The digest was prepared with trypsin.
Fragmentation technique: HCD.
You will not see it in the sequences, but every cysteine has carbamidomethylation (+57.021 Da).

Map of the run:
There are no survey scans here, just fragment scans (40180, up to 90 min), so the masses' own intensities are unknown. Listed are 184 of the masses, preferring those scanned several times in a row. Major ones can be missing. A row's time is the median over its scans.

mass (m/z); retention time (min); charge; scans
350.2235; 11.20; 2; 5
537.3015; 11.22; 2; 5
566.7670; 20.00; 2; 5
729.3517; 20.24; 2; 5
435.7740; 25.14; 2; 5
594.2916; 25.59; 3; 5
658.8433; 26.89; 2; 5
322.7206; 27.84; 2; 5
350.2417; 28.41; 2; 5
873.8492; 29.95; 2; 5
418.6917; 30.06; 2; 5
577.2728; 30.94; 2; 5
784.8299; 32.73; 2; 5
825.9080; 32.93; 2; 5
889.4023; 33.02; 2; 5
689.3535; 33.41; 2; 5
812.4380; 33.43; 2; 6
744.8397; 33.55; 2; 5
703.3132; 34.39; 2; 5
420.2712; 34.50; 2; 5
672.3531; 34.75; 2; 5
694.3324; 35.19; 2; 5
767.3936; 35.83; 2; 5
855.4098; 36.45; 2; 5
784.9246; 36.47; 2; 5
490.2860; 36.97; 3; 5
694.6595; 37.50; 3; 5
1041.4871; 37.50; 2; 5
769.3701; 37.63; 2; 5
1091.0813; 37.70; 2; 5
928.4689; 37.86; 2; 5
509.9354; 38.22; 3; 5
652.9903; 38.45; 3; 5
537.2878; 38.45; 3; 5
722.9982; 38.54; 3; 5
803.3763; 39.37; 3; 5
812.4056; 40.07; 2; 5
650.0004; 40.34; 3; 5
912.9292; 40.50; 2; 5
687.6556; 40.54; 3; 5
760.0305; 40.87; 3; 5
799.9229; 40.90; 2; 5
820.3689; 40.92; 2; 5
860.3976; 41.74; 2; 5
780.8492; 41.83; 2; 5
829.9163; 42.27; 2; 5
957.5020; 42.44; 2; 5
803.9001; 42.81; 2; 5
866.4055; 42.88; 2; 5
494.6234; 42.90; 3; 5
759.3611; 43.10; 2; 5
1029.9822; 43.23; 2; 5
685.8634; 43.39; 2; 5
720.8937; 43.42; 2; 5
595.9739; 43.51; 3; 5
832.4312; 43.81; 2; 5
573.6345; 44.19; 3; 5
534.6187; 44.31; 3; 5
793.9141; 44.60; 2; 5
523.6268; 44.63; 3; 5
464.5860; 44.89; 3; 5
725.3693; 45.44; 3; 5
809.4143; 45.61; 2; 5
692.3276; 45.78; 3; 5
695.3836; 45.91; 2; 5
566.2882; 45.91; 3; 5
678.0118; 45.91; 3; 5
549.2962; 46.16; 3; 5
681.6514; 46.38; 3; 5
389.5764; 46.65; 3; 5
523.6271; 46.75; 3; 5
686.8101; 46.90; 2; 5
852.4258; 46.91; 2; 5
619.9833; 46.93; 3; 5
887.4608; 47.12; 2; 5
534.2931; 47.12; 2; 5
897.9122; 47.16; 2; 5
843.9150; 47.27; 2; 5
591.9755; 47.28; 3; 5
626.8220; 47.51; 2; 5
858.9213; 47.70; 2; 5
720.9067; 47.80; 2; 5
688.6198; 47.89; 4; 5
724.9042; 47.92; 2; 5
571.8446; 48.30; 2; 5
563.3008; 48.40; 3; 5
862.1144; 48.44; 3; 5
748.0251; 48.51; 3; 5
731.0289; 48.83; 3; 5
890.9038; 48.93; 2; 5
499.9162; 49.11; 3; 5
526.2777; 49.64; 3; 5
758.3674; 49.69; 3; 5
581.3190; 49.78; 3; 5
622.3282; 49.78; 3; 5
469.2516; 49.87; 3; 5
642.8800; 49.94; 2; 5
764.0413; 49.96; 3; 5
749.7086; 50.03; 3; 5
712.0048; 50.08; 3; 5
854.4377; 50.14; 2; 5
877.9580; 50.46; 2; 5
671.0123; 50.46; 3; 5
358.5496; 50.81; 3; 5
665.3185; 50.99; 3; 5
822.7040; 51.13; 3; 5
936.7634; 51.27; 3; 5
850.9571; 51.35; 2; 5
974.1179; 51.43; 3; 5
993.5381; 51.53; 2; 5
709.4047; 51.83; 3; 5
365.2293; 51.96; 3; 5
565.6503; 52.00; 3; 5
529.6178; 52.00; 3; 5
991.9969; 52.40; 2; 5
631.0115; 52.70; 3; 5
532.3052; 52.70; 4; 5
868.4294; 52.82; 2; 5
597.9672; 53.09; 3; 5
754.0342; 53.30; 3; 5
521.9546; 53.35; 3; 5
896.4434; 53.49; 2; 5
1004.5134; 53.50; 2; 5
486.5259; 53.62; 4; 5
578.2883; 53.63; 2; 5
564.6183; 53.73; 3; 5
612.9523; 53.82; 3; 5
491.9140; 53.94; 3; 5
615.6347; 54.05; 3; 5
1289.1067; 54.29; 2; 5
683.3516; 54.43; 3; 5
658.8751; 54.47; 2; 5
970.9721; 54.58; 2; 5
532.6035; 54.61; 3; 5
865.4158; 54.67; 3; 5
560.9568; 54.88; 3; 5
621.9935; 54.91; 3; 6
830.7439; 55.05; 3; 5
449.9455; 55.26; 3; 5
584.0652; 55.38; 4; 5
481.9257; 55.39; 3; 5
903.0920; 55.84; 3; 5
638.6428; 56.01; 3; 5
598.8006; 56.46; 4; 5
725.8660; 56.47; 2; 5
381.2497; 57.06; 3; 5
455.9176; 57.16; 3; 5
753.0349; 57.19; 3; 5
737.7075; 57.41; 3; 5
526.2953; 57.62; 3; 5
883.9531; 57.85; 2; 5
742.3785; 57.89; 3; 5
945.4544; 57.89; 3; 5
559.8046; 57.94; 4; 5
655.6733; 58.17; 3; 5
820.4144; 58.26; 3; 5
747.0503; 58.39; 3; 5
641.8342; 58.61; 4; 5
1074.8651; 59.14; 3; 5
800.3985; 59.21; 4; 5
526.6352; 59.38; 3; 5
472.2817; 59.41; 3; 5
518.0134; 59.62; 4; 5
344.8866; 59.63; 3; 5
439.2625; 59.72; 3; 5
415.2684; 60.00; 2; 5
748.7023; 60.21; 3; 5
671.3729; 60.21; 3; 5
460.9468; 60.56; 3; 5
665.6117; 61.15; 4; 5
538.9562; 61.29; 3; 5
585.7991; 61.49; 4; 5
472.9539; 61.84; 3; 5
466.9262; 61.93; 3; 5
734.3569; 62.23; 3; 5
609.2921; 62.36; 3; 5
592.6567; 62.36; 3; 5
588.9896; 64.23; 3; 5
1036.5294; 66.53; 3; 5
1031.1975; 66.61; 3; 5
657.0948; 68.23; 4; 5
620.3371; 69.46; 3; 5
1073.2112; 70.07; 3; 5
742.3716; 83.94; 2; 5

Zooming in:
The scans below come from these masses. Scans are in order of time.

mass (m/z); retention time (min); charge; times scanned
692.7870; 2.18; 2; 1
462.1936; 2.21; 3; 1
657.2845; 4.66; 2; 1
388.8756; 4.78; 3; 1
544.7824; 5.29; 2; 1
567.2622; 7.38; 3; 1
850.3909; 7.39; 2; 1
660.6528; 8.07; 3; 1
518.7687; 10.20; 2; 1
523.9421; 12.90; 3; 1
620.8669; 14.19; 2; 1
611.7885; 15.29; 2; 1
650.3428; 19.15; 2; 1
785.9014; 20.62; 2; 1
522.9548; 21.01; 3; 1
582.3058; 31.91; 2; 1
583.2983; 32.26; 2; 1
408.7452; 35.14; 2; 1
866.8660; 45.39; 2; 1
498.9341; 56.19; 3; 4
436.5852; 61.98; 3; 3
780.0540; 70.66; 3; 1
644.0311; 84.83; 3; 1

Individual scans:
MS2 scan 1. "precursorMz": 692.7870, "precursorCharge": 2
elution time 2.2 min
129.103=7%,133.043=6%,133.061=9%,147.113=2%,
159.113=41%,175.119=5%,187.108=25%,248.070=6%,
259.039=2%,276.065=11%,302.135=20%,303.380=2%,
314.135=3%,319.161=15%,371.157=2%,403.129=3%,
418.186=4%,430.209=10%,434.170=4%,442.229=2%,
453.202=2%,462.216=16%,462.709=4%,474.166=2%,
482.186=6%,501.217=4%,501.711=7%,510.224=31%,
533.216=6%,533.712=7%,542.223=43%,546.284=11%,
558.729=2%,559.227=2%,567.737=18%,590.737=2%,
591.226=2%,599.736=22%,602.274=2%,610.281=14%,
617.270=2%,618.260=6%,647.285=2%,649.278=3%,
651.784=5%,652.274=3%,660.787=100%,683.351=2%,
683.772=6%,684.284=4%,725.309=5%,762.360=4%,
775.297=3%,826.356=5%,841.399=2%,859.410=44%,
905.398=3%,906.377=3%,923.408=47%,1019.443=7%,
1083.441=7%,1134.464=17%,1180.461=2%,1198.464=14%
Putative IDs:
#1 SVDCPTDKCM[+15.9949]R (confident)
Ion assignments:
m/z 660.787: precursor-64^2
m/z 923.408: y7
m/z 859.410: y7-64
m/z 542.223: y8^2
m/z 159.113: a2
m/z 510.224: y8-64^2
m/z 187.108: b2
m/z 599.736: y9^2
m/z 302.135: b3
m/z 567.737: y9-64^2
m/z 1134.464: y9-64
m/z 1198.464: y9
m/z 610.281: y4
m/z 546.284: y4-64
m/z 276.065: internal-DC
m/z 1019.443: y8-64
m/z 1083.441: y8
m/z 533.712: y8-17^2
m/z 133.043: imm(C(cam))
m/z 248.070: internal-DC-28
m/z 533.216: y8-18^2
m/z 482.186: y3
m/z 826.356: y6
m/z 175.119: y1
m/z 725.309: y5
m/z 762.360: y6-64
m/z 418.186: y3-64
m/z 314.135: internal-PTD
m/z 775.297: b7
m/z 905.398: y7-18
m/z 906.377: y7-17
m/z 649.278: y10^2
m/z 474.166: internal-DCPT
m/z 453.202: y7-18^2
m/z 442.229: internal-PTDK
m/z 617.270: y10-64^2
m/z 590.737: y9-18^2
m/z 591.226: y9-17^2
m/z 1180.461: y9-18

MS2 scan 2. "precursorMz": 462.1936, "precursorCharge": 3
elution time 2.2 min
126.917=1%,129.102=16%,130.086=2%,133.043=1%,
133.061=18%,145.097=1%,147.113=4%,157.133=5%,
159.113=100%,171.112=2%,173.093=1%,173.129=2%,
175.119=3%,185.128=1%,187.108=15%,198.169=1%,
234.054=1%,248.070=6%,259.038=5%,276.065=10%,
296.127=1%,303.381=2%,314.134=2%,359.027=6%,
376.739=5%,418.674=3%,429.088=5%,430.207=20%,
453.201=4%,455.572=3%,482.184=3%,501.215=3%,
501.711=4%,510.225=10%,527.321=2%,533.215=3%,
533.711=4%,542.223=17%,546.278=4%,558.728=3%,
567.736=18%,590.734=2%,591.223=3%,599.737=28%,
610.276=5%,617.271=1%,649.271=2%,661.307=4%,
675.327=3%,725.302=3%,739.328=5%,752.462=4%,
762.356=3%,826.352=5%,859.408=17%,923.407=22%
Same neutral mass as scan 1, at another charge and at about the same time. Recurring here: scan 1's y3, y4, y5, y6, y7, y8^2, y9^2 and y10^2.
Putative IDs:
#1 SVDCPTDKCM[+15.9949]R (confident)
Ion assignments:
m/z 159.113: a2
m/z 599.737: y9^2
m/z 923.407: y7
m/z 567.736: y9-64^2
m/z 859.408: y7-64
m/z 542.223: y8^2
m/z 187.108: b2
m/z 510.225: y8-64^2
m/z 276.065: internal-DC
m/z 248.070: internal-DC-28
m/z 610.276: y4
m/z 826.352: y6
m/z 546.278: y4-64
m/z 453.201: y7-18^2
m/z 533.711: y8-17^2
m/z 661.307: y5-64
m/z 591.223: y9-17^2
m/z 175.119: y1
m/z 533.215: y8-18^2
m/z 482.184: y3
m/z 725.302: y5
m/z 762.356: y6-64
m/z 314.134: internal-PTD
m/z 590.734: y9-18^2
m/z 649.271: y10^2
m/z 617.271: y10-64^2
m/z 133.043: imm(C(cam))

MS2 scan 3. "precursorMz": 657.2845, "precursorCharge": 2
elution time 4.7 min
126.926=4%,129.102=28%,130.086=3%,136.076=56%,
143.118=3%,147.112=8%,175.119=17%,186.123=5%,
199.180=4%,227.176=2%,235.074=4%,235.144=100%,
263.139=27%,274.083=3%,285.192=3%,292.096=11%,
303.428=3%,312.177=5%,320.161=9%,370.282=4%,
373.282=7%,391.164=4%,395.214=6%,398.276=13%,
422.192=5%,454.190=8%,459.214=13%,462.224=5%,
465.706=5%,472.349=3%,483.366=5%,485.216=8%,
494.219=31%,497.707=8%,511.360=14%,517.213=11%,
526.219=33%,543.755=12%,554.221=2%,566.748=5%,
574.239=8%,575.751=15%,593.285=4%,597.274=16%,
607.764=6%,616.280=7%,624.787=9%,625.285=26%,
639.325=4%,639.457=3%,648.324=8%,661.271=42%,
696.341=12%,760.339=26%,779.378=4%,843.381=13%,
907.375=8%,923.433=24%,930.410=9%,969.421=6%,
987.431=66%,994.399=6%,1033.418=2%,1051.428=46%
Putative IDs:
#1 YVGSM[+15.9949]VSDM[+15.9949]HR (confident)
Ion assignments:
m/z 235.144: a2
m/z 987.431: y9-64
m/z 136.076: imm(Y)
m/z 1051.428: y9
m/z 661.271: y5
m/z 526.219: y9^2
m/z 494.219: y9-64^2
m/z 263.139: b2
m/z 625.285: precursor-64^2
m/z 760.339: y6
m/z 175.119: y1
m/z 597.274: y5-64
m/z 575.751: y10^2
m/z 843.381: y7-64
m/z 459.214: y3
m/z 696.341: y6-64
m/z 543.755: y10-64^2
m/z 517.213: y9-18^2
m/z 292.096: internal-GSM[+15.9949]
m/z 930.410: y8-64
m/z 320.161: b3
m/z 497.707: y8^2
m/z 574.239: y4
m/z 907.375: y7
m/z 454.190: y7^2
m/z 994.399: y8
m/z 395.214: y3-64
m/z 312.177: y2
m/z 422.192: y7-64^2
m/z 566.748: y10-18^2
m/z 465.706: y8-64^2
m/z 391.164: internal-VGSM[+15.9949]
m/z 235.074: internal-SM[+15.9949]
m/z 274.083: internal-GSM[+15.9949]-18
m/z 554.221: b5
m/z 1033.418: y9-18

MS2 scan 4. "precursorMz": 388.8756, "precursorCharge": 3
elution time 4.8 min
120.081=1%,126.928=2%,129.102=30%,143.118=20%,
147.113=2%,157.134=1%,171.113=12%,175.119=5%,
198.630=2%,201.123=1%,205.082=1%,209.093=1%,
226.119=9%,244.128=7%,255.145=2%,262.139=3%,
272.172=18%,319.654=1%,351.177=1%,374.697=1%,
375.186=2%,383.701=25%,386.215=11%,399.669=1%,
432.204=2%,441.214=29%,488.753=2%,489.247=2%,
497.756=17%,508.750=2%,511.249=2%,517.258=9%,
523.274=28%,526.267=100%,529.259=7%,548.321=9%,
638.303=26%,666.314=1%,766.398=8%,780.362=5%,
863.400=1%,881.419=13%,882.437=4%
Putative IDs:
#1 IGLDKDHNPR (confident)
Ion assignments:
m/z 526.267: y9^2
m/z 441.214: y7^2
m/z 523.274: y4
m/z 638.303: y5
m/z 383.701: y6^2
m/z 143.118: a2
m/z 272.172: y2
m/z 497.756: y8^2
m/z 881.419: y7
m/z 171.113: b2
m/z 386.215: y3
m/z 517.258: y9-18^2
m/z 766.398: y6
m/z 244.128: internal-DK
m/z 175.119: y1
m/z 262.139: y4^2
m/z 255.145: y2-17
m/z 375.186: y6-17^2
m/z 489.247: y8-17^2
m/z 488.753: y8-18^2
m/z 432.204: y7-18^2
m/z 374.697: y6-18^2
m/z 319.654: y5^2

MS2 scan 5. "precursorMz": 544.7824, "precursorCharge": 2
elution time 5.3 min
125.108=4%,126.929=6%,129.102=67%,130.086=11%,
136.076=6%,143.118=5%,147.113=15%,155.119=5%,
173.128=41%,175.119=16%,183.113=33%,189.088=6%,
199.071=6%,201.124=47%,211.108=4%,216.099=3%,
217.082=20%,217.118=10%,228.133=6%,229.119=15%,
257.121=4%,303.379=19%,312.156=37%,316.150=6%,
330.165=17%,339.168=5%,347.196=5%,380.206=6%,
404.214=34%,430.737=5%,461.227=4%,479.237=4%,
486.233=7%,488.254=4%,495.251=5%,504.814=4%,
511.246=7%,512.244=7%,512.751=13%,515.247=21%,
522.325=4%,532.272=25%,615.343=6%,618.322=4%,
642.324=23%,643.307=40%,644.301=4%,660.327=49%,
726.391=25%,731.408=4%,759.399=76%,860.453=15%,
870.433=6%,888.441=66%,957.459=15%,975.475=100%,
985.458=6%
Putative IDs:
#1 LSEVQQGAEK (confident)
Ion assignments:
m/z 975.475: y9
m/z 759.399: y7
m/z 129.102: y1-18
m/z 888.441: y8
m/z 660.327: y6
m/z 201.124: b2
m/z 173.128: a2
m/z 643.307: y6-17
m/z 312.156: b3-18
m/z 404.214: y4
m/z 183.113: b2-18
m/z 532.272: y5
m/z 642.324: y6-18
m/z 515.247: y5-17
m/z 217.082: internal-SE
m/z 330.165: b3
m/z 147.113: y1
m/z 229.119: internal-EV
m/z 957.459: y9-18
m/z 130.086: y1-17
m/z 199.071: internal-SE-18
m/z 189.088: internal-SE-28
m/z 380.206: y7^2
m/z 228.133: internal-VQ
m/z 316.150: internal-SEV
m/z 870.433: y8-18
m/z 347.196: y3
m/z 479.237: y9-18^2
m/z 211.108: internal-EV-18

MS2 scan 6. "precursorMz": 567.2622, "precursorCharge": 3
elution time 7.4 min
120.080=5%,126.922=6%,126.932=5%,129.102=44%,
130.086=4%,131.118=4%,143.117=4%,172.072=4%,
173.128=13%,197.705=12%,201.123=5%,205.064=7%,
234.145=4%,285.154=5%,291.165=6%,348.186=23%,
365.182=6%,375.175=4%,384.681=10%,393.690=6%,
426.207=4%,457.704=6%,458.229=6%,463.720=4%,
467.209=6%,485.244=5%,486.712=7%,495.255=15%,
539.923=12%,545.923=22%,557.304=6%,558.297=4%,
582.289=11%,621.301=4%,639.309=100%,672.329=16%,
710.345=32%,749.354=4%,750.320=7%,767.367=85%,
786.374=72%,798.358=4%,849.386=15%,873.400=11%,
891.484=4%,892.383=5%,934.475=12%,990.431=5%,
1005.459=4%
Putative IDs:
#1 KGGAGSVDGGM[+15.9949]GAGSFGGSK (confident)
Ion assignments:
m/z 639.309: y7
m/z 767.367: y9
m/z 786.374: b10
m/z 129.102: y1-18
m/z 710.345: y8
m/z 348.186: y4
m/z 672.329: b8
m/z 495.255: y5
m/z 582.289: y6
m/z 384.681: b10-18^2
m/z 486.712: b12-18^2
m/z 205.064: internal-GM[+15.9949]
m/z 393.690: b10^2
m/z 467.209: b11^2
m/z 557.304: b7
m/z 365.182: b9^2
m/z 457.704: y10^2
m/z 458.229: b6
m/z 291.165: y3
m/z 990.431: b12
m/z 120.080: imm(F)
m/z 621.301: y7-18
m/z 234.145: y2
m/z 749.354: y9-18
m/z 130.086: y1-17

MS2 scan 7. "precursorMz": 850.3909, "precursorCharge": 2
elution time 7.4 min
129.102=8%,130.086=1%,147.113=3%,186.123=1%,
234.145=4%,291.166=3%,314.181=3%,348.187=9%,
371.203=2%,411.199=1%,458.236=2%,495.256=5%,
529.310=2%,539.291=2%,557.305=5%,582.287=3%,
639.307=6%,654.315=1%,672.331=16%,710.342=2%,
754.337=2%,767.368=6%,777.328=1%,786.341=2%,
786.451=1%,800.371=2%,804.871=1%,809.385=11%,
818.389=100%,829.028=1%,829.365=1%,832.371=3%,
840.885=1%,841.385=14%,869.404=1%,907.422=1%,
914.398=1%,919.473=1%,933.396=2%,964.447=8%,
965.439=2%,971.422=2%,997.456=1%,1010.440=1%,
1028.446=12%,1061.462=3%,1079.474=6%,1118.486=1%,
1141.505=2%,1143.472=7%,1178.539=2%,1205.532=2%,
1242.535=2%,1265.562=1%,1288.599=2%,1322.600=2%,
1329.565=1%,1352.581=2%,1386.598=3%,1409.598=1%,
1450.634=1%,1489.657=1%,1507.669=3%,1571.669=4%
Same neutral mass as scan 6, at another charge and at about the same time. The peaks in common include scan 6's y2, y3, y4, y5, y6, y7, y8 and y9.
Putative IDs:
#1 KGGAGSVDGGM[+15.9949]GAGSFGGSK (confident)
Ion assignments:
m/z 818.389: precursor-64^2
m/z 672.331: b8
m/z 841.385: precursor-18^2
m/z 1028.446: y12
m/z 348.187: y4
m/z 964.447: y12-64
m/z 129.102: y1-18
m/z 1143.472: y13
m/z 639.307: y7
m/z 1079.474: y13-64
m/z 767.368: y9
m/z 495.256: y5
m/z 557.305: b7
m/z 234.145: y2
m/z 1571.669: y19
m/z 291.166: y3
m/z 582.287: y6
m/z 1507.669: y19-64
m/z 314.181: b4
m/z 1386.598: y16
m/z 147.113: y1
m/z 1061.462: b13
m/z 1242.535: y14
m/z 1322.600: y16-64
m/z 786.341: y19^2
m/z 971.422: y11
m/z 1352.581: b16
m/z 1205.532: b15
m/z 529.310: a7
m/z 1178.539: y14-64
m/z 371.203: b5
m/z 710.342: y8
m/z 539.291: b7-18
m/z 754.337: y19-64^2
m/z 458.236: b6
m/z 933.396: b11
m/z 1010.440: y12-18
m/z 869.404: b11-64
m/z 654.315: b8-18
m/z 914.398: y10
m/z 1329.565: y15
m/z 1118.486: b14
m/z 130.086: y1-17
m/z 1489.657: b19-64
m/z 777.328: b19^2
m/z 907.422: y11-64
m/z 1409.598: b17
m/z 186.123: b2

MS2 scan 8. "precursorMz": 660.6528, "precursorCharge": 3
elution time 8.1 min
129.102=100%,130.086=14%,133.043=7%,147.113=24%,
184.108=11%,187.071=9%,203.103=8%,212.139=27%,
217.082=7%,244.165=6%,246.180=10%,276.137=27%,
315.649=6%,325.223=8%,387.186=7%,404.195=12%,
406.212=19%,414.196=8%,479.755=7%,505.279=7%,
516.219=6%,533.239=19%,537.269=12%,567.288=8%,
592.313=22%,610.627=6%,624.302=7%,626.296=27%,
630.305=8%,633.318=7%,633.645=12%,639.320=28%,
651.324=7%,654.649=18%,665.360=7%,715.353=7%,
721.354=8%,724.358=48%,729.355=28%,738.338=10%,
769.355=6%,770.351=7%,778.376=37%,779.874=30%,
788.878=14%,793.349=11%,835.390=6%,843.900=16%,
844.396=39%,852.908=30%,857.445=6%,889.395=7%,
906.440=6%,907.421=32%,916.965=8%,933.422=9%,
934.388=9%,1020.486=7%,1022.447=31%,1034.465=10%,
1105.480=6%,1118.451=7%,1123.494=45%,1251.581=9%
Putative IDs:
#1 M[+15.9949]KQEPVKSEEGATICEK (confident)
Ion assignments:
m/z 129.102: y1-18
m/z 724.358: y13^2
m/z 1123.494: y10
m/z 844.396: b15-17^2
m/z 778.376: y7
m/z 907.421: y8
m/z 852.908: b15^2
m/z 779.874: y14-18^2
m/z 729.355: b6
m/z 639.320: precursor-64^3
m/z 212.139: b2-64
m/z 276.137: b2
m/z 626.296: y11^2
m/z 147.113: y1
m/z 533.239: b4
m/z 654.649: precursor-18^3
m/z 843.900: b15-18^2
m/z 130.086: y1-17
m/z 788.878: y14^2
m/z 537.269: b9^2
m/z 404.195: b3
m/z 1251.581: y11
m/z 187.071: internal-EG
m/z 721.354: y6
m/z 916.965: y16^2
m/z 630.305: b11^2
m/z 325.223: internal-PVK
m/z 665.360: b6-64
m/z 133.043: imm(C(cam))
m/z 715.353: y13-18^2
m/z 217.082: internal-SE
m/z 1105.480: y10-18
m/z 857.445: b7
m/z 315.649: b5^2

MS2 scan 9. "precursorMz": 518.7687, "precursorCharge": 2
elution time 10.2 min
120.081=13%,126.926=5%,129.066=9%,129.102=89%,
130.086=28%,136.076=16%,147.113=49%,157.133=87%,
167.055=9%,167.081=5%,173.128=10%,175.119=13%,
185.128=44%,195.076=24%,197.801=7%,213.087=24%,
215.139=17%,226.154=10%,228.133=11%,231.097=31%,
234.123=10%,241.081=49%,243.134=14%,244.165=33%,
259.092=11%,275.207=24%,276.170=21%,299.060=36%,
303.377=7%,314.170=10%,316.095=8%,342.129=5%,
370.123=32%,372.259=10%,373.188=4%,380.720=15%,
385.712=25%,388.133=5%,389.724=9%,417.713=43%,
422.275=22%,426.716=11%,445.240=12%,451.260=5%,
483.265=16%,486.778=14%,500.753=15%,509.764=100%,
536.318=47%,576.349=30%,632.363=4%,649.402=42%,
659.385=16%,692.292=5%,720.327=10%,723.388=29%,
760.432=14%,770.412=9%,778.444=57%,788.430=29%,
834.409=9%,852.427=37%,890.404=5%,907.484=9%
Putative IDs:
#1 EEELNFKK (confident)
Ion assignments:
m/z 509.764: precursor-18^2
m/z 129.102: y1-18
m/z 778.444: y6
m/z 147.113: y1
m/z 241.081: b2-18
m/z 536.318: y4
m/z 649.402: y5
m/z 370.123: b3-18
m/z 231.097: a2
m/z 130.086: y1-17
m/z 275.207: y2
m/z 422.275: y3
m/z 276.170: internal-FK
m/z 215.139: internal-EL-28
m/z 380.720: y6-18^2
m/z 760.432: y6-18
m/z 243.134: internal-EL
m/z 120.081: imm(F)
m/z 445.240: y7-18^2
m/z 228.133: internal-LN
m/z 259.092: b2
m/z 389.724: y6^2
m/z 907.484: y7
m/z 388.133: b3

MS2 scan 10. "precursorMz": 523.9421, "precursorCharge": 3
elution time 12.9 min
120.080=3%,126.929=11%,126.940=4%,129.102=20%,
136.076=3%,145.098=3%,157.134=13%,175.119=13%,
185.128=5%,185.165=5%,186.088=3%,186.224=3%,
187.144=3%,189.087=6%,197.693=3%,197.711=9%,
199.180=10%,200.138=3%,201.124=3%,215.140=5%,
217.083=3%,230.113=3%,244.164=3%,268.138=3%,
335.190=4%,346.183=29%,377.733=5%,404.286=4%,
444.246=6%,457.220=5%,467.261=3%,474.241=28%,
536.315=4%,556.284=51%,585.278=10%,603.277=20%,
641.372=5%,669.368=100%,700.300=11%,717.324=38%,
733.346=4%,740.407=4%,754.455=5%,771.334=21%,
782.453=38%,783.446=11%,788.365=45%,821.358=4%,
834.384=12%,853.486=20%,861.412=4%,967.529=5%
Putative IDs:
#1 NGRVEIIANEQGNR (confident)
Ion assignments:
m/z 669.368: b6
m/z 556.284: b5
m/z 788.365: y7
m/z 782.453: b7
m/z 717.324: y6
m/z 346.183: y3
m/z 474.241: y4
m/z 771.334: y7-17
m/z 603.277: y5
m/z 853.486: b8
m/z 175.119: y1
m/z 157.134: internal-IA-28
m/z 700.300: y6-17
m/z 585.278: y5-18
m/z 641.372: a6
m/z 185.128: internal-IA
m/z 754.455: a7
m/z 967.529: b9
m/z 457.220: y4-17
m/z 335.190: b6^2
m/z 186.088: internal-AN

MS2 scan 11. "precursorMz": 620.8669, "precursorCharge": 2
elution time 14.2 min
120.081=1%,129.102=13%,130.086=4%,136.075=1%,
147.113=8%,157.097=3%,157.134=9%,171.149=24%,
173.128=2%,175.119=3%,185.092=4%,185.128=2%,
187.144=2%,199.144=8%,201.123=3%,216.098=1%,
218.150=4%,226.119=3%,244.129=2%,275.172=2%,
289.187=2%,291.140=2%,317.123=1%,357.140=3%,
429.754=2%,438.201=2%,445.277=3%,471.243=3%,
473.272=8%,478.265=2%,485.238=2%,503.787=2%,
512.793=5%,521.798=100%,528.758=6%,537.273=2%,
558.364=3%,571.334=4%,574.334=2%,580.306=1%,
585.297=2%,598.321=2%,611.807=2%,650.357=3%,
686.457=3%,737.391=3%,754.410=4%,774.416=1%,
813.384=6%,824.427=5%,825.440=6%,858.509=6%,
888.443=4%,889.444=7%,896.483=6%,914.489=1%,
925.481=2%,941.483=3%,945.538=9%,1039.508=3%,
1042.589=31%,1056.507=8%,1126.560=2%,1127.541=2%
Putative IDs:
#1 VVPSGDKIGVAAK (confident)
Ion assignments:
m/z 521.798: y11^2
m/z 1042.589: y11
m/z 171.149: a2
m/z 129.102: y1-18
m/z 945.538: y10
m/z 473.272: y10^2
m/z 199.144: b2
m/z 147.113: y1
m/z 858.509: y9
m/z 512.793: y11-18^2
m/z 571.334: y12^2
m/z 130.086: y1-17
m/z 185.092: internal-PS
m/z 218.150: y2
m/z 686.457: y7
m/z 445.277: y5
m/z 357.140: internal-PSGD
m/z 558.364: y6
m/z 201.123: y2-17
m/z 157.097: internal-GV
m/z 289.187: y3
m/z 485.238: internal-PSGDK
m/z 429.754: y9^2
m/z 503.787: b11-17^2
m/z 244.129: internal-DK
m/z 598.321: internal-PSGDKI

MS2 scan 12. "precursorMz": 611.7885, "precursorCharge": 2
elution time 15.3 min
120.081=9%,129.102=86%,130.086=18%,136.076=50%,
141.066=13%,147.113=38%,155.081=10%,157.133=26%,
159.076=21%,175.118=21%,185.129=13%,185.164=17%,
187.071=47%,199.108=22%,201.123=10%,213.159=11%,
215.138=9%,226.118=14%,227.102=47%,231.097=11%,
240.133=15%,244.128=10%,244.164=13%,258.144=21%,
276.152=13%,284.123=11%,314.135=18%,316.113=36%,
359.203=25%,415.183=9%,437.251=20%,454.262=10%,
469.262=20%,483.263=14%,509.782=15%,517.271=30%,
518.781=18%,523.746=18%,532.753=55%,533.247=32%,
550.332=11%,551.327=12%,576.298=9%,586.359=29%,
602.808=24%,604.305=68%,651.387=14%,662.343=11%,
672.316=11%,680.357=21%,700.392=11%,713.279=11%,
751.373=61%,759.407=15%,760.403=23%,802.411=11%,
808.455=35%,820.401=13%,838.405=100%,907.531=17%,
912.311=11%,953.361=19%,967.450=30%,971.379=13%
Putative IDs:
#1 TGPESFSGTPSR (confident)
Ion assignments:
m/z 838.405: y8
m/z 604.305: y6
m/z 751.373: y7
m/z 532.753: y10^2
m/z 517.271: y5
m/z 967.450: y9
m/z 359.203: y3
m/z 159.076: b2
m/z 175.118: y1
m/z 314.135: internal-PES
m/z 523.746: y10-18^2
m/z 141.066: b2-18
m/z 820.401: y8-18
m/z 284.123: internal-GPE
m/z 120.081: imm(F)

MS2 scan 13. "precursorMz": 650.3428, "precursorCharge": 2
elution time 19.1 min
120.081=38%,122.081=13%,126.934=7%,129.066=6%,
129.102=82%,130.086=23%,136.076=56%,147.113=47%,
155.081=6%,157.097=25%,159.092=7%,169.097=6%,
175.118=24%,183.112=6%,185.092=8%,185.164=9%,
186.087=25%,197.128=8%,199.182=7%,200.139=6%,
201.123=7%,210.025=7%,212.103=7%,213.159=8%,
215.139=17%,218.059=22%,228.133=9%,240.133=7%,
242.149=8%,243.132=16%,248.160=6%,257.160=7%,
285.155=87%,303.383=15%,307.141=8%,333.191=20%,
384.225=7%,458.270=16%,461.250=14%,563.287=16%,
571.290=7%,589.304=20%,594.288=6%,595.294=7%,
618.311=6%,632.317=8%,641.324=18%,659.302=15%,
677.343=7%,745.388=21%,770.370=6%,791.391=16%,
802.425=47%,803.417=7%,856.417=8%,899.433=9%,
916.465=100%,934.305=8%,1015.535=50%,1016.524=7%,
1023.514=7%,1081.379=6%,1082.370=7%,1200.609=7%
Putative IDs:
#1 VGQVNGGVQQWK (confident)
Ion assignments:
m/z 916.465: y8
m/z 285.155: b3
m/z 129.102: a2
m/z 1015.535: y9
m/z 147.113: y1
m/z 802.425: y7
m/z 186.087: internal-GQ
m/z 157.097: b2
m/z 130.086: y1-17
m/z 745.388: y6
m/z 589.304: y4
m/z 333.191: y2
m/z 461.250: y3
m/z 899.433: y8-17
m/z 228.133: internal-QV
m/z 257.160: a3
m/z 384.225: b4
m/z 1200.609: y11
m/z 159.092: imm(W)
m/z 200.139: internal-QV-28
m/z 594.288: b7-18

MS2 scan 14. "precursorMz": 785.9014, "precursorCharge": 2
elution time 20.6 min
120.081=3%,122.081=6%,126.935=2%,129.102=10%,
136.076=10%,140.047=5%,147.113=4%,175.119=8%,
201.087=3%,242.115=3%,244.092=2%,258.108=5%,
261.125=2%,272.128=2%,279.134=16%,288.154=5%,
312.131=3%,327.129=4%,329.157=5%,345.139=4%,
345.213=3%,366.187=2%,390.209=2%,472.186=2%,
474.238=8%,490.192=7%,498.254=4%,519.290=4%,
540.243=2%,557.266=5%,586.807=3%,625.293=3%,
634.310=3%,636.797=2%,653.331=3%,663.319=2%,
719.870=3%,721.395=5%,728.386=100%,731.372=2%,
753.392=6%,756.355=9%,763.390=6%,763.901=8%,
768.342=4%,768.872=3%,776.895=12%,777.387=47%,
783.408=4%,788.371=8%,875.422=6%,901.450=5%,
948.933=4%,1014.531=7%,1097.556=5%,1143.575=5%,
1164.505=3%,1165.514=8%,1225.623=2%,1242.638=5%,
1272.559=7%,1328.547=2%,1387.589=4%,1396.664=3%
Relative to scan 10, this peptide measures about 0.98 Da heavier. The peaks in common include that scan's y1, y4 and y7. Shifted by that mass: scan 10's b5 to 557.266.
Putative IDs:
#1 N[+0.9840]GRVEIIANEQGNR (confident)
Ion assignments:
m/z 728.386: y13^2
m/z 777.387: precursor-17^2
m/z 776.895: precursor-18^2
m/z 175.119: y1
m/z 788.371: y7
m/z 474.238: y4
m/z 1014.531: y9
m/z 1143.575: y10
m/z 1242.638: y11
m/z 1097.556: b10
m/z 901.450: y8
m/z 557.266: b5
m/z 329.157: b3
m/z 258.108: internal-EQ
m/z 312.131: b3-17
m/z 719.870: y13-17^2
m/z 1396.664: b13
m/z 653.331: b6-17
m/z 1225.623: b11
m/z 244.092: internal-NE
m/z 540.243: b5-17

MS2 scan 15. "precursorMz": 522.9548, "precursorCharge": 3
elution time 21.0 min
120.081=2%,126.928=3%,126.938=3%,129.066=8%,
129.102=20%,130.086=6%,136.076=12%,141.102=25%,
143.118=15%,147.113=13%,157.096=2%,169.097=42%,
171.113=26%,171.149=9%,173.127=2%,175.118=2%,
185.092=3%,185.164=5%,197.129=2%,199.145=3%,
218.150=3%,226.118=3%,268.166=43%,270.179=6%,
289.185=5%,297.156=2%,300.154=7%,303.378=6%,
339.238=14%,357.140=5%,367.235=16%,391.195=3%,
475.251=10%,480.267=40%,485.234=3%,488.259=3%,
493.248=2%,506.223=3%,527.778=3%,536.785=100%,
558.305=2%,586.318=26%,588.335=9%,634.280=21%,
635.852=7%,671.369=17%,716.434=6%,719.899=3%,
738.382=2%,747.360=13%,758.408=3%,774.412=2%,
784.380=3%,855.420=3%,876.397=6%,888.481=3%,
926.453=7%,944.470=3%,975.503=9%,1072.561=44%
Putative IDs: none found
Several fragments fit a peptide of similar m/z: GLELGADESR (2+), giving b2 171.113, y1 175.118, b3 300.154, y3 391.195, y4 506.223, y6 634.280, y7 747.360

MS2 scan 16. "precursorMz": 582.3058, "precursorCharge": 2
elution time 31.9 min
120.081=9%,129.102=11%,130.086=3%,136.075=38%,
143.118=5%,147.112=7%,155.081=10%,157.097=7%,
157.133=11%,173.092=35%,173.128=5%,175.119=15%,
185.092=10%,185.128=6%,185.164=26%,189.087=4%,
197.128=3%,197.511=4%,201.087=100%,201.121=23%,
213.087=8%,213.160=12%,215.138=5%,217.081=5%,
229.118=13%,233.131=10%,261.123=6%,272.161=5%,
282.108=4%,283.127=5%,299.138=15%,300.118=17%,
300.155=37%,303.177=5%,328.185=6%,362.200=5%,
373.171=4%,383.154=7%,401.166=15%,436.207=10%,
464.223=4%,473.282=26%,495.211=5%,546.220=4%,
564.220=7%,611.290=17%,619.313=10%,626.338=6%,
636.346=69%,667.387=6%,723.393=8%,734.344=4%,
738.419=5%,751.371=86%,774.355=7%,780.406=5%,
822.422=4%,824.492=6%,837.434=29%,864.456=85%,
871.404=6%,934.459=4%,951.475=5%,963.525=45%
Putative IDs:
#1 AEVLDYGLQR (confident)
Ion assignments:
m/z 201.087: b2
m/z 751.371: y6
m/z 864.456: y7
m/z 636.346: y5
m/z 963.525: y8
m/z 136.075: imm(Y)
m/z 300.155: b3
m/z 173.092: a2
m/z 473.282: y4
m/z 185.164: internal-VL-28
m/z 175.119: y1
m/z 229.118: internal-EV
m/z 213.160: internal-VL
m/z 619.313: y5-17
m/z 328.185: internal-VLD
m/z 272.161: a3
m/z 303.177: y2
m/z 734.344: y6-17

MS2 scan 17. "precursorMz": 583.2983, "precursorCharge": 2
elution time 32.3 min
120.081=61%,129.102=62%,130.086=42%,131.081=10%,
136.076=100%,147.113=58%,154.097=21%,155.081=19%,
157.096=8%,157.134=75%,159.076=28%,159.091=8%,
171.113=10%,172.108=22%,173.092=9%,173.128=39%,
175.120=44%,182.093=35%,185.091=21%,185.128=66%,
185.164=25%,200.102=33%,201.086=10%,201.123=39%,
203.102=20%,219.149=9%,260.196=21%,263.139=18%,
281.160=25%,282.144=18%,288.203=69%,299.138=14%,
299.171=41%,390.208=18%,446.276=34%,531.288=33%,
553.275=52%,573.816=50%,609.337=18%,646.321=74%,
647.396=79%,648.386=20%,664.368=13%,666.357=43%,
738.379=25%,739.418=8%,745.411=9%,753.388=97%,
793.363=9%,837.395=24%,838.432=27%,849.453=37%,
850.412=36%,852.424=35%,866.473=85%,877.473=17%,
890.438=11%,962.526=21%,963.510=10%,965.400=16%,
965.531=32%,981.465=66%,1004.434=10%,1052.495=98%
Putative IDs:
#1 IAENEYWLK (leaning)
#2 LAENEYWLK (doubtful)
Ion assignments for the first candidate:
m/z 136.076: imm(Y)
m/z 1052.495: y8
m/z 157.134: a2
m/z 981.465: y7
m/z 185.128: b2
m/z 129.102: y1-18
m/z 147.113: y1
m/z 130.086: y1-17
m/z 852.424: y6
m/z 446.276: y3
m/z 738.379: y5
m/z 260.196: y2
m/z 609.337: y4
m/z 159.091: imm(W)

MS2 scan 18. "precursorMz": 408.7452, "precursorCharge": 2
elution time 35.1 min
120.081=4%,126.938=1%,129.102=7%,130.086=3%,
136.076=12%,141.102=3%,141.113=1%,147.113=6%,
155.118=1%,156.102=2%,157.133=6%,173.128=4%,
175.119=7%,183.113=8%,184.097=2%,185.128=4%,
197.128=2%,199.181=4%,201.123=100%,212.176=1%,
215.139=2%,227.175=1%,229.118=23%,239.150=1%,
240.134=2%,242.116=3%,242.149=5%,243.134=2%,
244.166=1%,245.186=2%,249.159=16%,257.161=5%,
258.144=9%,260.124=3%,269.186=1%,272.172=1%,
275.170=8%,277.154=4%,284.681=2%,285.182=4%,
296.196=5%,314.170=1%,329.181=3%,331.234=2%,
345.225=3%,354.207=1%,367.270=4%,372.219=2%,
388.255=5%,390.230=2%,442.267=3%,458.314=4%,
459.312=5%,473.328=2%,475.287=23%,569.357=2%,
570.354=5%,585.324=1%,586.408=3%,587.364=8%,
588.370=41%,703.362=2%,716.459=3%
Putative IDs:
#1 DLLSLQK (leaning)
Ion assignments:
m/z 201.123: a2
m/z 588.370: y5
m/z 229.118: b2
m/z 475.287: y4
m/z 258.144: y2-17
m/z 275.170: y2
m/z 129.102: y1-18
m/z 147.113: y1
m/z 388.255: y3
m/z 570.354: y5-18
m/z 242.149: internal-LQ
m/z 257.161: y2-18
m/z 199.181: internal-LL-28
m/z 130.086: y1-17
m/z 329.181: internal-SLQ
m/z 442.267: internal-LSLQ
m/z 227.175: internal-LL

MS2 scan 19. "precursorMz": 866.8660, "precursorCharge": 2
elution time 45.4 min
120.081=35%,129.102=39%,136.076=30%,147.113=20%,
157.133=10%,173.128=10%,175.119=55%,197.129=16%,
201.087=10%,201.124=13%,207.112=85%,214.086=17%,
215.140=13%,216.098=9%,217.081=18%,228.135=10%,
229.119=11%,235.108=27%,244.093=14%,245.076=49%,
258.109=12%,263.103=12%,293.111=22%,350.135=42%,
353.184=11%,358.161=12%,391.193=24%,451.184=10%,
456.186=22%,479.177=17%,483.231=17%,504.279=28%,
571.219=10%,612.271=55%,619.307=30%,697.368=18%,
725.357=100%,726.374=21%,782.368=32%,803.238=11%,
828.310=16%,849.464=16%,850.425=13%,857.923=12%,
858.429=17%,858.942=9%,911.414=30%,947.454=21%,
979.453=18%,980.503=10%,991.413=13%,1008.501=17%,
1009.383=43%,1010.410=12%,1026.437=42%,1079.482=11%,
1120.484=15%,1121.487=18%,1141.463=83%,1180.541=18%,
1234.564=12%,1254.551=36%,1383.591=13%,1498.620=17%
Putative IDs:
#1 SFDELDDEYDITDR (confident)
Ion assignments:
m/z 207.112: a2
m/z 1141.463: y9
m/z 175.119: y1
m/z 245.076: internal-DE
m/z 1026.437: y8
m/z 350.135: b3
m/z 1254.551: y10
m/z 120.081: imm(F)
m/z 782.368: y6
m/z 136.076: imm(Y)
m/z 619.307: y5
m/z 911.414: y7
m/z 504.279: y4
m/z 235.108: b2
m/z 391.193: y3
m/z 293.111: internal-EY
m/z 217.081: internal-TD
m/z 1498.620: y12
m/z 479.177: b4
m/z 197.129: internal-IT-18
m/z 201.124: internal-LD-28
m/z 215.140: internal-IT
m/z 1383.591: y11
m/z 358.161: internal-DEL
m/z 263.103: internal-FD
m/z 229.119: internal-LD
m/z 451.184: a4

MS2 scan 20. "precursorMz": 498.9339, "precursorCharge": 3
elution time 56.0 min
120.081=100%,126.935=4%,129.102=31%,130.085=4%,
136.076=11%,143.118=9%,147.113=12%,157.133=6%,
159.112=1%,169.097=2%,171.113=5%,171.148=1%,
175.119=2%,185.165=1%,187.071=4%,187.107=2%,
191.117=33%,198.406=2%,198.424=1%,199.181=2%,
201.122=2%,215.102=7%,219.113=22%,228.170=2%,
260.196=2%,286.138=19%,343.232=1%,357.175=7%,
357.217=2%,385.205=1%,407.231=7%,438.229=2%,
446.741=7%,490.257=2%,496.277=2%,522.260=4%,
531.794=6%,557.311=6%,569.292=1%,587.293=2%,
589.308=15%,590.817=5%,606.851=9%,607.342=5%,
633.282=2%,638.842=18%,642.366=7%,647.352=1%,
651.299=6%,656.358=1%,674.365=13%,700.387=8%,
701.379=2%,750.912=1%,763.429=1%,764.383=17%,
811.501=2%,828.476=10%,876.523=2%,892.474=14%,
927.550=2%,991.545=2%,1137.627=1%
Putative IDs:
#1 FAVDAVKLEDM[+15.9949]IK (confident)
Ion assignments:
m/z 120.081: imm(F)
m/z 191.117: a2
m/z 129.102: y1-18
m/z 219.113: b2
m/z 286.138: internal-AVD
m/z 638.842: y11^2
m/z 764.383: y6
m/z 589.308: y10^2
m/z 892.474: y7
m/z 674.365: y12^2
m/z 147.113: y1
m/z 828.476: y7-64
m/z 143.118: internal-AV-28
m/z 700.387: y6-64
m/z 446.741: y7^2
m/z 357.175: internal-AVDA
m/z 215.102: internal-VD
m/z 642.366: y12-64^2
m/z 407.231: y3
m/z 531.794: y9^2
m/z 557.311: y10-64^2
m/z 651.299: y5
m/z 171.113: internal-AV
m/z 130.085: y1-17
m/z 187.071: internal-DA
m/z 522.260: y4
m/z 496.277: y8^2
m/z 187.107: internal-VD-28
m/z 927.550: y8-64
m/z 228.170: internal-VK
m/z 991.545: y8
m/z 438.229: y7-17^2
m/z 260.196: y2
m/z 385.205: internal-VDAV
m/z 343.232: y3-64

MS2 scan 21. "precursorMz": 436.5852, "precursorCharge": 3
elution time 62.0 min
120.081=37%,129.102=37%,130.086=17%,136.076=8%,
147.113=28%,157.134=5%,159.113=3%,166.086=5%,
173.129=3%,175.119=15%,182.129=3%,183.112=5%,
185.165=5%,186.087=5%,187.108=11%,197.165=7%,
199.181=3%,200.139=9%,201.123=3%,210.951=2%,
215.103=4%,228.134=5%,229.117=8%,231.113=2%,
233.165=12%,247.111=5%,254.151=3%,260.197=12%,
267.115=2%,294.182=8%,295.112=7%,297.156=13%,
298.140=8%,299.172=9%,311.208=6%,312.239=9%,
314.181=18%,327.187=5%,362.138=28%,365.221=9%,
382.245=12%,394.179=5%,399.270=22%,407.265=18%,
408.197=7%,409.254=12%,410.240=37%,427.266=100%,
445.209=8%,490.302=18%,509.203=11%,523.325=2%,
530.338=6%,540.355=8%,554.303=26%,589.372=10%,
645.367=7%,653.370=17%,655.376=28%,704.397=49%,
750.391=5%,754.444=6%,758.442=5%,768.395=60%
Putative IDs:
#1 KANLLDVM[+15.9949]FIK (confident)
Ion assignments:
m/z 427.266: b4
m/z 768.395: y6
m/z 704.397: y6-64
m/z 120.081: imm(F)
m/z 129.102: y1-18
m/z 410.240: b4-17
m/z 147.113: y1
m/z 655.376: b6
m/z 362.138: internal-DVM[+15.9949]
m/z 554.303: y4
m/z 399.270: a4
m/z 314.181: b3
m/z 490.302: y4-64
m/z 407.265: y3
m/z 653.370: y5
m/z 130.086: y1-17
m/z 297.156: b3-17
m/z 260.197: y2
m/z 409.254: b4-18
m/z 187.108: internal-DV-28
m/z 509.203: internal-DVM[+15.9949]F
m/z 589.372: y5-64
m/z 200.139: b2
m/z 299.172: internal-ANL
m/z 540.355: b5
m/z 229.117: internal-LD
m/z 408.197: internal-M[+15.9949]FI
m/z 295.112: internal-M[+15.9949]F
m/z 754.444: b7
m/z 750.391: y6-18
m/z 394.179: internal-VM[+15.9949]F
m/z 186.087: internal-AN
m/z 327.187: y5^2
m/z 228.134: internal-NL
m/z 247.111: internal-VM[+15.9949]
m/z 183.112: b2-17
m/z 215.103: internal-DV
m/z 201.123: internal-LD-28
m/z 182.129: b2-18
m/z 523.325: b5-17
m/z 267.115: internal-M[+15.9949]F-28

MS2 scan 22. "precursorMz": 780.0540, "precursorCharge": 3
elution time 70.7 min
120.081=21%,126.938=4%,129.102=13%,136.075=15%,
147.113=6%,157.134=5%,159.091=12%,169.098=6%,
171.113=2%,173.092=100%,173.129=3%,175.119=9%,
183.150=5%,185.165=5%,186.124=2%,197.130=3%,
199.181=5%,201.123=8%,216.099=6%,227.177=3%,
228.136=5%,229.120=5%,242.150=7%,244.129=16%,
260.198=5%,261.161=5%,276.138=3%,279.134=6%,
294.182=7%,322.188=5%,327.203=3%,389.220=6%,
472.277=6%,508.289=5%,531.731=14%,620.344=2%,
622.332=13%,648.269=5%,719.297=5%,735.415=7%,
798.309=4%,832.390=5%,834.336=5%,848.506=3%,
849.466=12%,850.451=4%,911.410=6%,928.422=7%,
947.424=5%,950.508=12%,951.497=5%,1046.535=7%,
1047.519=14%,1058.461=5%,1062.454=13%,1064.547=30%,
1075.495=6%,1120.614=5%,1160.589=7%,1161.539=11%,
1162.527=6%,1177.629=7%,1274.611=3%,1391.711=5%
Putative IDs:
#1 M[+15.9949]KEDQWLDVINTNLNSVFR (confident)
Ion assignments:
m/z 1064.547: y9
m/z 120.081: imm(F)
m/z 531.731: b8^2
m/z 1047.519: y9-17
m/z 622.332: y5
m/z 1062.454: b8
m/z 849.466: y7
m/z 950.508: y8
m/z 159.091: imm(W)
m/z 1161.539: b9
m/z 175.119: y1
m/z 201.123: internal-LD-28
m/z 1160.589: y10-17
m/z 735.415: y6
m/z 1177.629: y10
m/z 1046.535: y9-18
m/z 216.099: internal-NT
m/z 322.188: y2
m/z 648.269: b5
m/z 229.120: internal-LD
m/z 834.336: b6
m/z 1391.711: y12
m/z 947.424: b7
m/z 228.136: internal-IN
m/z 508.289: y4
m/z 327.203: internal-VIN
m/z 276.138: b2
m/z 1274.611: b10

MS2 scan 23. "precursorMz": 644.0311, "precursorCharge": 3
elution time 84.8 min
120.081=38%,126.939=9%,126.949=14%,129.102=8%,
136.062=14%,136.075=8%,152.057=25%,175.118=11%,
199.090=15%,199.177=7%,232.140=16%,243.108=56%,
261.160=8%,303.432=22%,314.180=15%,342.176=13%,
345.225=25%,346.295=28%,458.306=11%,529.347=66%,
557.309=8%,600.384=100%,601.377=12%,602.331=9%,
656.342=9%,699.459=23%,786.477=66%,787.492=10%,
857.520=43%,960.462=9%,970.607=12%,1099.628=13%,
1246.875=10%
Putative IDs:
#1 GANVFLASAELASVAAILGR (confident)
Ion assignments:
m/z 600.384: y6
m/z 529.347: y5
m/z 786.477: y8
m/z 243.108: b3
m/z 857.520: y9
m/z 120.081: imm(F)
m/z 345.225: y3
m/z 699.459: y7
m/z 232.140: y2
m/z 314.180: a4
m/z 342.176: b4
m/z 1099.628: y11
m/z 970.607: y10
m/z 458.306: y4
m/z 175.118: y1
m/z 602.331: b6
m/z 960.462: b10
m/z 656.342: b7-17
m/z 261.160: internal-FL

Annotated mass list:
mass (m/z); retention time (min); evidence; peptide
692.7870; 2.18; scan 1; SVDCPTDKCM[+15.9949]R
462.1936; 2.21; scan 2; SVDCPTDKCM[+15.9949]R
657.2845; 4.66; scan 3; YVGSM[+15.9949]VSDM[+15.9949]HR
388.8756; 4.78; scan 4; IGLDKDHNPR
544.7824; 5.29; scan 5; LSEVQQGAEK
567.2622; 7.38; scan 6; KGGAGSVDGGM[+15.9949]GAGSFGGSK
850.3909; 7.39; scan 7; KGGAGSVDGGM[+15.9949]GAGSFGGSK
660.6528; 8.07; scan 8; M[+15.9949]KQEPVKSEEGATICEK
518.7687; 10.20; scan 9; EEELNFKK
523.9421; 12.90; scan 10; NGRVEIIANEQGNR
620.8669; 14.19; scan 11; VVPSGDKIGVAAK
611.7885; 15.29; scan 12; TGPESFSGTPSR
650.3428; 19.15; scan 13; VGQVNGGVQQWK
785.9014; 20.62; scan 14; N[+0.9840]GRVEIIANEQGNR
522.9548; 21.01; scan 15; unknown
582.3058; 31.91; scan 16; AEVLDYGLQR
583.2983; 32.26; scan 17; IAENEYWLK (I or L uncertain)
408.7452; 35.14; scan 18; DLLSLQK (uncertain)
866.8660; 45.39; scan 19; SFDELDDEYDITDR
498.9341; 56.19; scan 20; FAVDAVKLEDM[+15.9949]IK
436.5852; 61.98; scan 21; KANLLDVM[+15.9949]FIK
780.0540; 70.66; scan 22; M[+15.9949]KEDQWLDVINTNLNSVFR
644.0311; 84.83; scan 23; GANVFLASAELASVAAILGR